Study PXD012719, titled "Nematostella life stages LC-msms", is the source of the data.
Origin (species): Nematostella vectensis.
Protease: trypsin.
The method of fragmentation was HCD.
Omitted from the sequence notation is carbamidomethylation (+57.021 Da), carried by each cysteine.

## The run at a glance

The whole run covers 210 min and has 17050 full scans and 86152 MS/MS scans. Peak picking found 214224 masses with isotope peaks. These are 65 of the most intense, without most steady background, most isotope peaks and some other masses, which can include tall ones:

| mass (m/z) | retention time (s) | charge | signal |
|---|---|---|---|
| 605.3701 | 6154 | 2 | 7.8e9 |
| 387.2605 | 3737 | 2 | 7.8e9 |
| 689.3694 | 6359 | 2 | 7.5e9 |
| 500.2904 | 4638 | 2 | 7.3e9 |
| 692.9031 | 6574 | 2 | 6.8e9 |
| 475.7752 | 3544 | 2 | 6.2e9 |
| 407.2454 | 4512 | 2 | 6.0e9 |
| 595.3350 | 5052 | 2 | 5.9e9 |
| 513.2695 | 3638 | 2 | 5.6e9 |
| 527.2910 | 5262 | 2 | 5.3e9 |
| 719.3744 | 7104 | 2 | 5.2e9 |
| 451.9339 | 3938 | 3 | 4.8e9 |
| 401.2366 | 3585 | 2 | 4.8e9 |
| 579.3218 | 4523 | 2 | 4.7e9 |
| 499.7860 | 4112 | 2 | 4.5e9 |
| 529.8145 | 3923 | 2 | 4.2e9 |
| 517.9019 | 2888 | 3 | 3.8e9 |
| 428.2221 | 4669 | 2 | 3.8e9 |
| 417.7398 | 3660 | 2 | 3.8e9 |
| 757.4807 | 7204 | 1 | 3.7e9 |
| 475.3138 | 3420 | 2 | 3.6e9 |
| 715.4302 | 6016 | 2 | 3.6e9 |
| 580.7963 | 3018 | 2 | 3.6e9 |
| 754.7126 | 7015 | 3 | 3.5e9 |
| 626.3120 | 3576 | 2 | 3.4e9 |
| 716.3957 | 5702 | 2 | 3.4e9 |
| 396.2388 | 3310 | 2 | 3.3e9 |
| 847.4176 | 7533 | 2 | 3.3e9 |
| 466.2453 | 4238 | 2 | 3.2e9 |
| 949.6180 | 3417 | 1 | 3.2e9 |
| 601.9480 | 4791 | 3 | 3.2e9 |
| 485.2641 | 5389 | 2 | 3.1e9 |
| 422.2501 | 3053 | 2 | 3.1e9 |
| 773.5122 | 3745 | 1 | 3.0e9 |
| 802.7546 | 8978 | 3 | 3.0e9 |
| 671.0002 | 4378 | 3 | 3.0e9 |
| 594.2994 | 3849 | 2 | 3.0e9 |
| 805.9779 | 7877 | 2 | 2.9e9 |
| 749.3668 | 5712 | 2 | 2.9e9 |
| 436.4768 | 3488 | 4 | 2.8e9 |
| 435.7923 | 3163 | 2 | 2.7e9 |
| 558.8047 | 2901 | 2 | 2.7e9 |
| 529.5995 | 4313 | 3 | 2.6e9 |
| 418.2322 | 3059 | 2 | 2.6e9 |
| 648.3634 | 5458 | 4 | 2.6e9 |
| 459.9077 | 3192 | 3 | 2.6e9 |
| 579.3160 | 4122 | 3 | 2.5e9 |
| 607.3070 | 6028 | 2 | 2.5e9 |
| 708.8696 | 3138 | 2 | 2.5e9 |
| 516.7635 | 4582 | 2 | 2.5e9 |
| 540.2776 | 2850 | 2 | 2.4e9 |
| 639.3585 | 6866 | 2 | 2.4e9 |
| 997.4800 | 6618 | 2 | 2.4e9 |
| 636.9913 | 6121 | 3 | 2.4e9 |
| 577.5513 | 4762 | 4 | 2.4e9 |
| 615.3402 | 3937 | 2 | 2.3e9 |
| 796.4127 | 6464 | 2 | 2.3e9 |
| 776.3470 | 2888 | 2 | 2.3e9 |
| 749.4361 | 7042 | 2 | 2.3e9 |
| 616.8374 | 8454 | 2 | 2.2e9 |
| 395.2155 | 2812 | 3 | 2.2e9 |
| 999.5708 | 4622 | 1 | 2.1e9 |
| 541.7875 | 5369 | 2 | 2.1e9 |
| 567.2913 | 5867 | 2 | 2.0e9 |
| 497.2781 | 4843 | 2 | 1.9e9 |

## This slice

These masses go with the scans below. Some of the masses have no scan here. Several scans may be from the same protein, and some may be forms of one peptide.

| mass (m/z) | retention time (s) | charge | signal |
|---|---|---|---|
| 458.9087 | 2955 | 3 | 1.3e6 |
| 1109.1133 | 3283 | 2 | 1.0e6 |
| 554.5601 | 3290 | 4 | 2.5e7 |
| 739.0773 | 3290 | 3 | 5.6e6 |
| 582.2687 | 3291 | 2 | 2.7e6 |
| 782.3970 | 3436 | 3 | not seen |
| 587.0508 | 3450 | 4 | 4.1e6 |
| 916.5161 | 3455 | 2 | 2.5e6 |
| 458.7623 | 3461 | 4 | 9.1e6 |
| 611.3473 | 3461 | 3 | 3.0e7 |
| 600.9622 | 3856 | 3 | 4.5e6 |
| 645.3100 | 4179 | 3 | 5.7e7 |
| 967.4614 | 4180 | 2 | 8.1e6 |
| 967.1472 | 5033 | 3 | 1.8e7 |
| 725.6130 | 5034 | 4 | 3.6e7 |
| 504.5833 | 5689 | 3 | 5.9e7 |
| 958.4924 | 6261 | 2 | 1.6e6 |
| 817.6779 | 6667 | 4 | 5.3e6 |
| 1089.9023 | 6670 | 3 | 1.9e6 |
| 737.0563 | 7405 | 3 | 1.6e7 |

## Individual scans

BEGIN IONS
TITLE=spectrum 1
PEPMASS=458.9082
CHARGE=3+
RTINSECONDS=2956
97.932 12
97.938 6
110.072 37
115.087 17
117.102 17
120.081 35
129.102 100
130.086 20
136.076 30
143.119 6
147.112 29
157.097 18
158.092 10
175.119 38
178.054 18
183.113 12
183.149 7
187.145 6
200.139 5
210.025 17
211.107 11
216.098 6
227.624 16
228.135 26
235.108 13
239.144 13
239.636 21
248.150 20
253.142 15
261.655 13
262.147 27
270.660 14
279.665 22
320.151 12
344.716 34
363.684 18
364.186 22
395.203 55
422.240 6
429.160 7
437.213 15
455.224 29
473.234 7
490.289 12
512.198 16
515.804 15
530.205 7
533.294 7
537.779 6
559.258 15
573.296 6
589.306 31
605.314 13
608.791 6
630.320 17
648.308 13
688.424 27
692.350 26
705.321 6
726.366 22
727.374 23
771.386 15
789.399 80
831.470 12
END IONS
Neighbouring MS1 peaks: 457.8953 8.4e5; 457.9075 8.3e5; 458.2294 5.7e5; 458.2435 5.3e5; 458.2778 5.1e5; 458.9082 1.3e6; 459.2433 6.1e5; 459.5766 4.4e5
ID: EKNTLPSDETIK
Estimated probability: 99%
Matched peaks:
129.10,y1-H2O
130.09,y1-NH3
147.11,y1
395.20,y7++
429.16,internal PSDE
455.22,b4-H2O
473.23,b4
490.29,y4
605.31,y5
692.35,y6
771.39,y7-H2O
789.40,y7

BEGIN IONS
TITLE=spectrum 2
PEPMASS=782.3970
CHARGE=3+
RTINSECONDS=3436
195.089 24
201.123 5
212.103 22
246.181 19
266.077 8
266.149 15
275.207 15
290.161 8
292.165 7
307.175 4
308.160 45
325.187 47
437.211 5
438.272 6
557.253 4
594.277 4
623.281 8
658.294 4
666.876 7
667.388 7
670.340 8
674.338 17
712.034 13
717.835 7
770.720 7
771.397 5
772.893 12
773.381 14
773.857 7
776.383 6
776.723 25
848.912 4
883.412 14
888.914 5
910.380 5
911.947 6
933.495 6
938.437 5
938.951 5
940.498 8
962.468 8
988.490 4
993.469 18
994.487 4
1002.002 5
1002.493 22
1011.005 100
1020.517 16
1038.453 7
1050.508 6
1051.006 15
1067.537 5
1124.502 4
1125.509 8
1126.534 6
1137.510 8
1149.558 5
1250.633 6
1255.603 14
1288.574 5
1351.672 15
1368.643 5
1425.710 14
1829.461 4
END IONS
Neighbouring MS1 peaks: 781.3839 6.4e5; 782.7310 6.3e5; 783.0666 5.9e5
ID: NPLPTKDDITTESTETRAEVK
Estimated probability: 99%
Matched peaks:
212.10,b2
246.18,y2
307.18,b3-H2O
308.16,b3-NH3
325.19,b3
557.25,internal PTKDD
670.34,internal PTKDDI
674.34,y18+++
712.03,y19+++
776.38,parent-H2O+++
776.72,parent-NH3+++
911.95,y16++
933.50,y8
962.47,y17++
1002.00,y18-H2O++
1002.49,y18-NH3++
1011.01,y18++
1020.52,y9
1050.51,b19++
1067.54,y19++
1149.56,y10
1250.63,y11
1351.67,y12

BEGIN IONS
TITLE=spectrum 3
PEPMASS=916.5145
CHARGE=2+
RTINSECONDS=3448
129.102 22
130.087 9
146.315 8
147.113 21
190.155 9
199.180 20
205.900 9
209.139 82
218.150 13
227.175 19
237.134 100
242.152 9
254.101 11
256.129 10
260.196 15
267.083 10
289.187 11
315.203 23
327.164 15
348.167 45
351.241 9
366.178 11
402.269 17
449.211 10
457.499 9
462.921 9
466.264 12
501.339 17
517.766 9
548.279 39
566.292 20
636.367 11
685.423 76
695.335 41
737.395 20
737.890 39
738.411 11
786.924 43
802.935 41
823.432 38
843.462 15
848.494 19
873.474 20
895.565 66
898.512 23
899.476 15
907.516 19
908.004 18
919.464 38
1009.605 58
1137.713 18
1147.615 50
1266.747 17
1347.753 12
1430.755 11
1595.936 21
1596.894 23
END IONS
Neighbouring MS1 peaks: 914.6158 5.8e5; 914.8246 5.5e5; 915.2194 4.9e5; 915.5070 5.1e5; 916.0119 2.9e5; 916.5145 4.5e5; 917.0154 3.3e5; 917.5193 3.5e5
ID: HVETVEKNPLPSAAVLK
Estimated probability: 99%
Matched peaks:
129.10,y1-H2O
130.09,y1-NH3
147.11,y1
209.14,a2
237.13,b2
242.15,internal AAV
256.13,internal PSA
260.20,y2
327.16,internal PSAA
348.17,b3-H2O
366.18,b3
449.21,b4-H2O
466.26,internal PLPSA
501.34,y5
517.77,b9++
548.28,b5-H2O
566.29,b5
685.42,y7
695.34,b6
737.40,b14++
786.92,b15++
823.43,b7
843.46,b16++
895.57,y9
907.52,parent-H2O++
908.00,parent-NH3++
919.46,b8-H2O
1009.61,y10
1137.71,y11
1147.62,b10
1266.75,y12

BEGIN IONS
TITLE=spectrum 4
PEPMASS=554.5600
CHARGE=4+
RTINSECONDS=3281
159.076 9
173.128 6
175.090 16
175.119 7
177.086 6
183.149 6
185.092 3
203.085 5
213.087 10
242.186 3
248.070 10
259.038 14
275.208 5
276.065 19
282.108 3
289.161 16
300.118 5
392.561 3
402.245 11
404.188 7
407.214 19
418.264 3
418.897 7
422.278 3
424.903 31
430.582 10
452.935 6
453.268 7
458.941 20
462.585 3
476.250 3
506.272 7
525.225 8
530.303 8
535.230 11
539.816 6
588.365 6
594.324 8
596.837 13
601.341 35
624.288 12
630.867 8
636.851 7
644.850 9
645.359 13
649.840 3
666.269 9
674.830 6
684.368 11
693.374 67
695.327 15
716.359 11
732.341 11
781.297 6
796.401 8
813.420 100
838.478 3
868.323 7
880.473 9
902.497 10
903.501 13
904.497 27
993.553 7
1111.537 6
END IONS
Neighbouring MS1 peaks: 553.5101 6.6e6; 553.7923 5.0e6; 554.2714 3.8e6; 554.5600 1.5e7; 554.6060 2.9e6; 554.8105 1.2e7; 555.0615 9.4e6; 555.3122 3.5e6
ID: LKHVETLEKNPLPDAQNIR
Estimated probability: 99%
Matched peaks:
175.12,y1
242.19,b2
402.25,y3
407.21,y7++
430.58,b11+++
530.30,y4
539.82,b9++
596.84,b10++
601.34,y5
636.85,b11-NH3++
645.36,b11++
796.40,y7-NH3
813.42,y7

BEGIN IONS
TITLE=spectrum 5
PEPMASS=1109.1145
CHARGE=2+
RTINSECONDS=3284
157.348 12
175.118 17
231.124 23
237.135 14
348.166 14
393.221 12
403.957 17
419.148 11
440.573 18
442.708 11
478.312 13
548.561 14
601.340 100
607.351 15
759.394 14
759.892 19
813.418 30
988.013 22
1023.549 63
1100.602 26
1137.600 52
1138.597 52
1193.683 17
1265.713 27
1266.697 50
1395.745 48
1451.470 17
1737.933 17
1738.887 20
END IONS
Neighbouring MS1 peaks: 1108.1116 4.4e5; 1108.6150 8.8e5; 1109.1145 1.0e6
ID: LKHVETLEKNPLPDAQNIR picked at isotope +2
Estimated probability: 80%
Could also be: LKHVETLEKN[Deamidated]PLPDAQNIR picked at isotope +1, probability 5%
Either deamidation, or the instrument picked a heavier isotope.
Matched peaks, assuming the first:
175.12,y1
237.14,internal HV
478.31,b4
601.34,y5
607.35,b5
813.42,y7
1023.55,y9
1137.60,y10
1138.60,y10 isotope
1265.71,y11
1737.93,y15

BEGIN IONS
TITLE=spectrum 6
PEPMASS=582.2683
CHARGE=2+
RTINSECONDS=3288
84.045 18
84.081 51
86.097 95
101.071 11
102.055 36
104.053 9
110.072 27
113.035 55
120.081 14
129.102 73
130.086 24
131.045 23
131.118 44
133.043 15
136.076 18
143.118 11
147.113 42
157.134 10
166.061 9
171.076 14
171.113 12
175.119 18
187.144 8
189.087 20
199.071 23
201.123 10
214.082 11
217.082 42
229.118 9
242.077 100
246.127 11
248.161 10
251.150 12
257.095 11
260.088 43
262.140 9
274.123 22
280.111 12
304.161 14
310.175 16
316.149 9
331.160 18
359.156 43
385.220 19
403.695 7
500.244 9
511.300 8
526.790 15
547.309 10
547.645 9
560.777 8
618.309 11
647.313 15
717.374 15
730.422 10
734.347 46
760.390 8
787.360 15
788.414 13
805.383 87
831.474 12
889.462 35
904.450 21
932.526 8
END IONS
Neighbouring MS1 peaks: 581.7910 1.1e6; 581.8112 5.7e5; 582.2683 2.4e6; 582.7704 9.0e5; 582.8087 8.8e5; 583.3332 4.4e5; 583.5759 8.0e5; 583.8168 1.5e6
ID: [Carbamyl]-SEVASFDHTK
Estimated probability: 90%
Matched peaks:
84.05,imm(E-H2O)
84.08,imm(K-NH3)
102.06,imm(E)
110.07,imm(H)
120.08,imm(F)
129.10,y1-H2O
130.09,y1-NH3
131.05,b1
147.11,y1
242.08,b2-H2O
248.16,y2
260.09,b2
331.16,a3
359.16,b3
385.22,y3
500.24,y4
647.31,y5
734.35,y6
805.38,y7
904.45,y8

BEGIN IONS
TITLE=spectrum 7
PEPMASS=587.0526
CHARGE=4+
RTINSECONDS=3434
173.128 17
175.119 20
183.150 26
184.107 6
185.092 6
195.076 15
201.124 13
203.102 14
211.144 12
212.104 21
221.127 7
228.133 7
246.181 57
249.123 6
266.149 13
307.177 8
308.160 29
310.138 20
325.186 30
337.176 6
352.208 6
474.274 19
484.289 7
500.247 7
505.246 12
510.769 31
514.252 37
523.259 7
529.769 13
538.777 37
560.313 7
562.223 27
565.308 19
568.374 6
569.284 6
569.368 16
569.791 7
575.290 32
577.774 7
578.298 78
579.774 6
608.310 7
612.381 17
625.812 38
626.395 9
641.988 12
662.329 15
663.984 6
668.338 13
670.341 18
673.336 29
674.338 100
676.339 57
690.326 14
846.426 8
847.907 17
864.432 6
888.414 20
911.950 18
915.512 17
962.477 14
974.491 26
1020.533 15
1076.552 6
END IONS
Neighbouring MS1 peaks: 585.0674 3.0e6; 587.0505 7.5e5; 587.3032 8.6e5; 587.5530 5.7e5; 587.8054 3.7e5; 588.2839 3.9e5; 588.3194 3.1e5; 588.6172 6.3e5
The same neutral mass as scan 2, at another charge and at about the same time. The peaks in common include scan 2's b2, b3, y2, y9, y16++, y17++ and y18+++.
ID: NPLPTKDDITTESTETRAEVK
Estimated probability: 99%
Matched peaks:
183.15,internal PL-CO
184.11,a2
185.09,internal TT-H2O
195.08,b2-NH3
203.10,internal TT
211.14,internal PL
212.10,b2
246.18,y2
307.18,b3-H2O
308.16,b3-NH3
325.19,b3
352.21,y6++
510.77,y9++
575.29,y10++
608.31,y16+++
625.81,y11++
641.99,y17+++
670.34,internal PTKDDI
674.34,y18+++
676.34,y12++
847.91,y15++
911.95,y16++
962.48,y17++
1020.53,y9

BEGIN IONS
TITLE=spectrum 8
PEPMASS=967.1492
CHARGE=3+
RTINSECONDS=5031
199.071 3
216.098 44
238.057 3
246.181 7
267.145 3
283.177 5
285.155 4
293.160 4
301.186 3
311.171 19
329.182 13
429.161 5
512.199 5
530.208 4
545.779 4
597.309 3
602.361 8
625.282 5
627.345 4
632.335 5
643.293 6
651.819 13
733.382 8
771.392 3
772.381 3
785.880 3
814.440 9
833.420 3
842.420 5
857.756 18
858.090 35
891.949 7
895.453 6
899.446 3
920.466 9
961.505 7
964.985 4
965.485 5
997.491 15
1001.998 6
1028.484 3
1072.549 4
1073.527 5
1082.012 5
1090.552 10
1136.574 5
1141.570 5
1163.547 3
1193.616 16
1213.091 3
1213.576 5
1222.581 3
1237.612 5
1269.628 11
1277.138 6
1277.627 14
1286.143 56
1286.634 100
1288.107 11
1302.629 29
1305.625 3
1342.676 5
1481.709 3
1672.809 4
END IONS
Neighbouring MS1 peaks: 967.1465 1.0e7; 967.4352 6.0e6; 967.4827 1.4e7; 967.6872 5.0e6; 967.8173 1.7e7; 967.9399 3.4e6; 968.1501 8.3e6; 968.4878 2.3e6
ID: NTLPSDETIKQELQPDEFPDRAEVK
Estimated probability: 99%
Matched peaks:
199.07,b2-NH3
216.10,b2
246.18,y2
301.19,a3
311.17,b3-H2O
329.18,b3
429.16,internal PSDE
530.21,internal PSDET
545.78,y9++
602.36,y5
643.29,internal PSDETI
651.82,y11++
814.44,y7
857.76,y22+++
858.09,y22+++ isotope
895.45,y23+++
961.51,y8
964.99,y16++
965.49,y16++ isotope
1072.55,y9-H2O
1073.53,y9-NH3
1090.55,y9
1136.57,y19++
1237.61,y21++
1277.63,y22-NH3++
1302.63,y11
1342.68,y23++
1672.81,y14

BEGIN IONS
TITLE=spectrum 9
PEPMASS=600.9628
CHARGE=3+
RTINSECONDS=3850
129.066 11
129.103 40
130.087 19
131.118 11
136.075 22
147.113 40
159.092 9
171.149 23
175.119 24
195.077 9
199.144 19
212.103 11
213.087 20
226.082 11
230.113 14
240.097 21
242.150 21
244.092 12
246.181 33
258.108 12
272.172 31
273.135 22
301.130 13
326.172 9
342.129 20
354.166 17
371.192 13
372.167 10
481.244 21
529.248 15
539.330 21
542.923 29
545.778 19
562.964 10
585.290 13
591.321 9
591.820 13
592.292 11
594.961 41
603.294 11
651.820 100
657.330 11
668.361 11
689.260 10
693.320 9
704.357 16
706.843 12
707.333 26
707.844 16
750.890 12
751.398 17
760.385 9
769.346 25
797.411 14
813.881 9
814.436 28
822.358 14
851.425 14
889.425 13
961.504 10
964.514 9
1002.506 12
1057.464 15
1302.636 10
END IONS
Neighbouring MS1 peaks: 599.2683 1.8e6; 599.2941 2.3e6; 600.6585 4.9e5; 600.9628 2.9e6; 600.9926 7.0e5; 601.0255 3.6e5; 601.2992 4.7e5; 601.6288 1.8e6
Compared with scan 8, the neutral mass is about 1098.56 Da lighter. The peaks in common include that scan's y2, y7, y8, y9++, y11 and y11++.
ID: QELQPDEFPDRAEVK
Estimated probability: 99%
Matched peaks:
129.10,y1-H2O
130.09,y1-NH3
147.11,y1
213.09,internal PD
230.11,a2
240.10,b2-H2O
242.15,internal LQ
246.18,y2
258.11,b2
342.13,internal PDE
354.17,b3-NH3
371.19,b3
481.24,b4-H2O
545.78,y9++
594.96,parent-H2O+++
603.29,y10++
651.82,y11++
693.32,b6-H2O
706.84,y12-H2O++
707.33,y12-NH3++
769.35,b13-H2O++
797.41,y7-NH3
814.44,y7
822.36,b7-H2O
961.50,y8
1302.64,y11

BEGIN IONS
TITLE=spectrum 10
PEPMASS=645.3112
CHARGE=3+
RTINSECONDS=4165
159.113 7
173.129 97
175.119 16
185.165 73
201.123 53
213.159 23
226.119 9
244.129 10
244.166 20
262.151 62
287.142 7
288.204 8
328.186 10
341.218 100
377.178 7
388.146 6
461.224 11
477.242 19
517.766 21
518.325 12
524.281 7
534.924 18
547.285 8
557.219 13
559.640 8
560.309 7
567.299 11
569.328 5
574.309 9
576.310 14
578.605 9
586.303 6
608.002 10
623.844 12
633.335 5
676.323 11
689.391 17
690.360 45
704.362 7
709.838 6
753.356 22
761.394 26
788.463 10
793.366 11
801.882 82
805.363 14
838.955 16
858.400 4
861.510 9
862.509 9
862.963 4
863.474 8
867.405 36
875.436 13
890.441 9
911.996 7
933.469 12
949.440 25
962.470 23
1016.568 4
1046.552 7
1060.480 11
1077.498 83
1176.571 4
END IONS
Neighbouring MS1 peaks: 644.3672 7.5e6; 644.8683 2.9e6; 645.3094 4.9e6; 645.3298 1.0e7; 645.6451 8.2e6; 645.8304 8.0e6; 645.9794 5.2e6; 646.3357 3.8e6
ID: SIMPSQEDIKEEAVDSR
Estimated probability: 99%
Matched peaks:
173.13,a2
175.12,y1
201.12,b2
262.15,y2
377.18,y3
534.92,y14+++
547.29,y5
557.22,internal PSQED
578.61,y15+++
676.32,y6
709.84,y12++
753.36,y13++
793.37,y14-NH3++
801.88,y14++
805.36,y7
858.40,y15-H2O++
867.41,y15++
933.47,y8
1046.55,y9
Further peaks fit a co-eluting peptide: GVDKWTFDPPK (2+, m/z 645.33): y2 244.17, y3 341.22, b5 586.30, y6 704.36, y7 890.44, b8 949.44

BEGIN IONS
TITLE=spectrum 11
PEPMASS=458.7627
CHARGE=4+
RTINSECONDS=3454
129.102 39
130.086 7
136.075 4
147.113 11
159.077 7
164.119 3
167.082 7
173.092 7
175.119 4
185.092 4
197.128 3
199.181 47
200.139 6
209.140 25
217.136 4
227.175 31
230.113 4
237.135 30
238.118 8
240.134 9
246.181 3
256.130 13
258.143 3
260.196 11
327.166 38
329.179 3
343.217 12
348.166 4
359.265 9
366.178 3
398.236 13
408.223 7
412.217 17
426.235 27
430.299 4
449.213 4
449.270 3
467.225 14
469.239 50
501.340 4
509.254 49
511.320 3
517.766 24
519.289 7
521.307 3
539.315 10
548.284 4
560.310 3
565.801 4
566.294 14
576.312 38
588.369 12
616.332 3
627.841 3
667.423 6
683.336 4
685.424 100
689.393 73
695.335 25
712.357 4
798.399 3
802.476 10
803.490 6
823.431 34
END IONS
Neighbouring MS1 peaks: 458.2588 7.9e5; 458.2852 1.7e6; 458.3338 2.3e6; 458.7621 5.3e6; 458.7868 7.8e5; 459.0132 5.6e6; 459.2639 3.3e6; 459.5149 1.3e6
The same neutral mass as scan 3, in a different charge state and at about the same time. The peaks in common include scan 3's b5, b6, b7, b9++, y1, y2, y5 and y7.
ID: HVETVEKNPLPSAAVLK
Estimated probability: 99%
Matched peaks:
129.10,y1-H2O
130.09,y1-NH3
147.11,y1
159.08,internal SA
167.08,internal PS-H2O
185.09,internal PS
209.14,a2
230.11,internal SAA
237.14,b2
238.12,internal PSA-H2O
240.13,internal EK-H2O
256.13,internal PSA
258.14,internal EK
260.20,y2
327.17,internal PSAA
329.18,internal SAAV
343.22,y7++
359.27,y3
366.18,b3
412.22,b7++
426.24,internal PSAAV
430.30,y4
449.21,b4-H2O
467.23,b4
469.24,b8++
501.34,y5
509.25,b9-NH3++
517.77,b9++
539.32,internal PSAAVL
548.28,b5-H2O
565.80,b10-NH3++
566.29,b5
588.37,y6
685.42,y7
695.34,b6
823.43,b7

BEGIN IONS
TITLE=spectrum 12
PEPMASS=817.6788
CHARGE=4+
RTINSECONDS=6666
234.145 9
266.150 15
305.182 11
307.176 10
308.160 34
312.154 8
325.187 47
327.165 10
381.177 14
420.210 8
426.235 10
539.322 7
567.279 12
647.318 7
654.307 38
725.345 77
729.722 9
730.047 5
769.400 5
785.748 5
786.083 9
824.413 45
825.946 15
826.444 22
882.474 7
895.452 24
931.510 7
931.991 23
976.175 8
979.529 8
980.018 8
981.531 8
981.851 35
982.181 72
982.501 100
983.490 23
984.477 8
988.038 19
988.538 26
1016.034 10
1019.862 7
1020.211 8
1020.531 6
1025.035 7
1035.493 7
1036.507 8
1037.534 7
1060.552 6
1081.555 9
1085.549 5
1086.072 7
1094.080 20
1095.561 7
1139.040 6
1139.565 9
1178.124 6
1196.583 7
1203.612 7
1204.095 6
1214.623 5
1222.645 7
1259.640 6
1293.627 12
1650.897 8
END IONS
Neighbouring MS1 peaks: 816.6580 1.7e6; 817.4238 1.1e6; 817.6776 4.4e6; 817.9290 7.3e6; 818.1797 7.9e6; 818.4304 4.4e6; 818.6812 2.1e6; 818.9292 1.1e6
ID: NPLPSAAVLKEEMRPEVLPDVSAVASFDASK
Estimated probability: 99%
Matched peaks:
234.15,y2
305.18,y3
307.18,b3-H2O
308.16,b3-NH3
312.15,internal PDV
325.19,b3
327.17,internal PSAA
420.21,y4
426.24,internal PSAAV
539.32,internal PSAAVL
567.28,y5
647.32,y13++
654.31,y6
725.35,y7
729.72,b20+++
824.41,y8
895.45,y9
979.53,b18-NH3++
981.85,y28+++
982.18,y28+++ isotope
988.04,b18++
988.54,b18++ isotope
1081.56,y11
1094.08,b20++
1178.12,b22-H2O++
1196.58,y12
1222.65,b23++
1259.64,y23++
1293.63,y13

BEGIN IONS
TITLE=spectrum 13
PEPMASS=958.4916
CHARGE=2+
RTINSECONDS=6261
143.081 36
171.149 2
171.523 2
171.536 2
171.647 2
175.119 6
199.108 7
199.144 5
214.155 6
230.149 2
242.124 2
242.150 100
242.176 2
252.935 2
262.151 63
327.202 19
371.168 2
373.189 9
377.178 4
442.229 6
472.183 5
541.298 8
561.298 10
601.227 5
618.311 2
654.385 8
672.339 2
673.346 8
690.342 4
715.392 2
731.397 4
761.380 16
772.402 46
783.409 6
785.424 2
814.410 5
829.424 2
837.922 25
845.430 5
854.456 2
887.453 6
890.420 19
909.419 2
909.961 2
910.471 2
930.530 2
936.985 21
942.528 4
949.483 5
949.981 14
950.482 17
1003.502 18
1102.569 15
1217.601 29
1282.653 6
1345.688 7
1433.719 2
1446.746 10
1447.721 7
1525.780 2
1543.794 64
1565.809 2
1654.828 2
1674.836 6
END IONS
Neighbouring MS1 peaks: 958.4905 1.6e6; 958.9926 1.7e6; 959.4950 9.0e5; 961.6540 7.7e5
ID: [Carbamyl]-VVMPTKDVIEAEAIDSR
Estimated probability: 90%
Matched peaks:
143.08,b1
175.12,y1
199.11,internal PT
214.16,a2
230.15,internal TK
242.15,b2
262.15,y2
327.20,internal PTK
373.19,b3
377.18,y3
442.23,internal PTKD
541.30,internal PTKDV
561.30,y5
654.39,internal PTKDVI
673.35,y12++
690.34,y6
761.38,y7
772.40,y14++
814.41,b7
837.92,y15++
887.45,y16++
890.42,y8
949.48,parent-H2O++
949.98,parent-NH3++
950.48,parent-NH3++ isotope
1003.50,y9
1102.57,y10
1217.60,y11
1345.69,y12
1446.75,y13
1525.78,y14-H2O
1543.79,y14
1654.83,b15
1674.84,y15

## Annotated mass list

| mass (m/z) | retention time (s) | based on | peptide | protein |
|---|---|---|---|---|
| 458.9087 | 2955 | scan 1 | EKNTLPSDETIK | Thypedin (A7RHW3) |
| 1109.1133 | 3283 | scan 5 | LKHVETLEKNPLPDAQNIR picked at isotope +2 (uncertain) | Thypedin (A7RHW3) |
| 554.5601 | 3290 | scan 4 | LKHVETLEKNPLPDAQNIR | Thypedin (A7RHW3) |
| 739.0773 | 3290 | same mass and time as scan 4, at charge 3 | LKHVETLEKNPLPDAQNIR | Thypedin (A7RHW3) |
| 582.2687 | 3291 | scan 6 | [Carbamyl]-SEVASFDHTK | Thypedin (A7RHW3) |
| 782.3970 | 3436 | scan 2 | NPLPTKDDITTESTETRAEVK | Thypedin (A7RHW3) |
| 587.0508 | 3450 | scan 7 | NPLPTKDDITTESTETRAEVK | Thypedin (A7RHW3) |
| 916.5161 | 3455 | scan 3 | HVETVEKNPLPSAAVLK | Thypedin (A7RHW3) |
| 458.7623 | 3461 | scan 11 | HVETVEKNPLPSAAVLK | Thypedin (A7RHW3) |
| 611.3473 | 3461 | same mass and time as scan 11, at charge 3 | HVETVEKNPLPSAAVLK | Thypedin (A7RHW3) |
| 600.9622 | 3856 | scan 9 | QELQPDEFPDRAEVK | Thypedin (A7RHW3) |
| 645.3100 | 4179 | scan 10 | SIMPSQEDIKEEAVDSR | Thypedin (A7RHW3) |
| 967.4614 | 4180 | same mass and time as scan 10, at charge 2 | SIMPSQEDIKEEAVDSR | Thypedin (A7RHW3) |
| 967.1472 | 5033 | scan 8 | NTLPSDETIKQELQPDEFPDRAEVK | Thypedin (A7RHW3) |
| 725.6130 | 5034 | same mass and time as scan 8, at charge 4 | NTLPSDETIKQELQPDEFPDRAEVK | Thypedin (A7RHW3) |
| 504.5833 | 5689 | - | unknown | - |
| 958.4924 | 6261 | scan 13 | [Carbamyl]-VVMPTKDVIEAEAIDSR | Thypedin (A7RHW3) |
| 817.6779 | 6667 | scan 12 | NPLPSAAVLKEEMRPEVLPDVSAVASFDASK | Thypedin (A7RHW3) |
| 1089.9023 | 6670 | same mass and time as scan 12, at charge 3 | NPLPSAAVLKEEMRPEVLPDVSAVASFDASK | Thypedin (A7RHW3) |
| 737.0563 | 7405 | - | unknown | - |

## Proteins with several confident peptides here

- Scans 1, 2, 3, 4, 5, 6, 7, 8, 9, 10, 11, 12 and 13: 10 peptides of Thypedin (NEMVEDRAFT_v1g238389, A7RHW3). These scans cover residues 27-53, 97-115, 146-162, 203-212, 222-238, 251-288 and 298-318 of its 348 residues.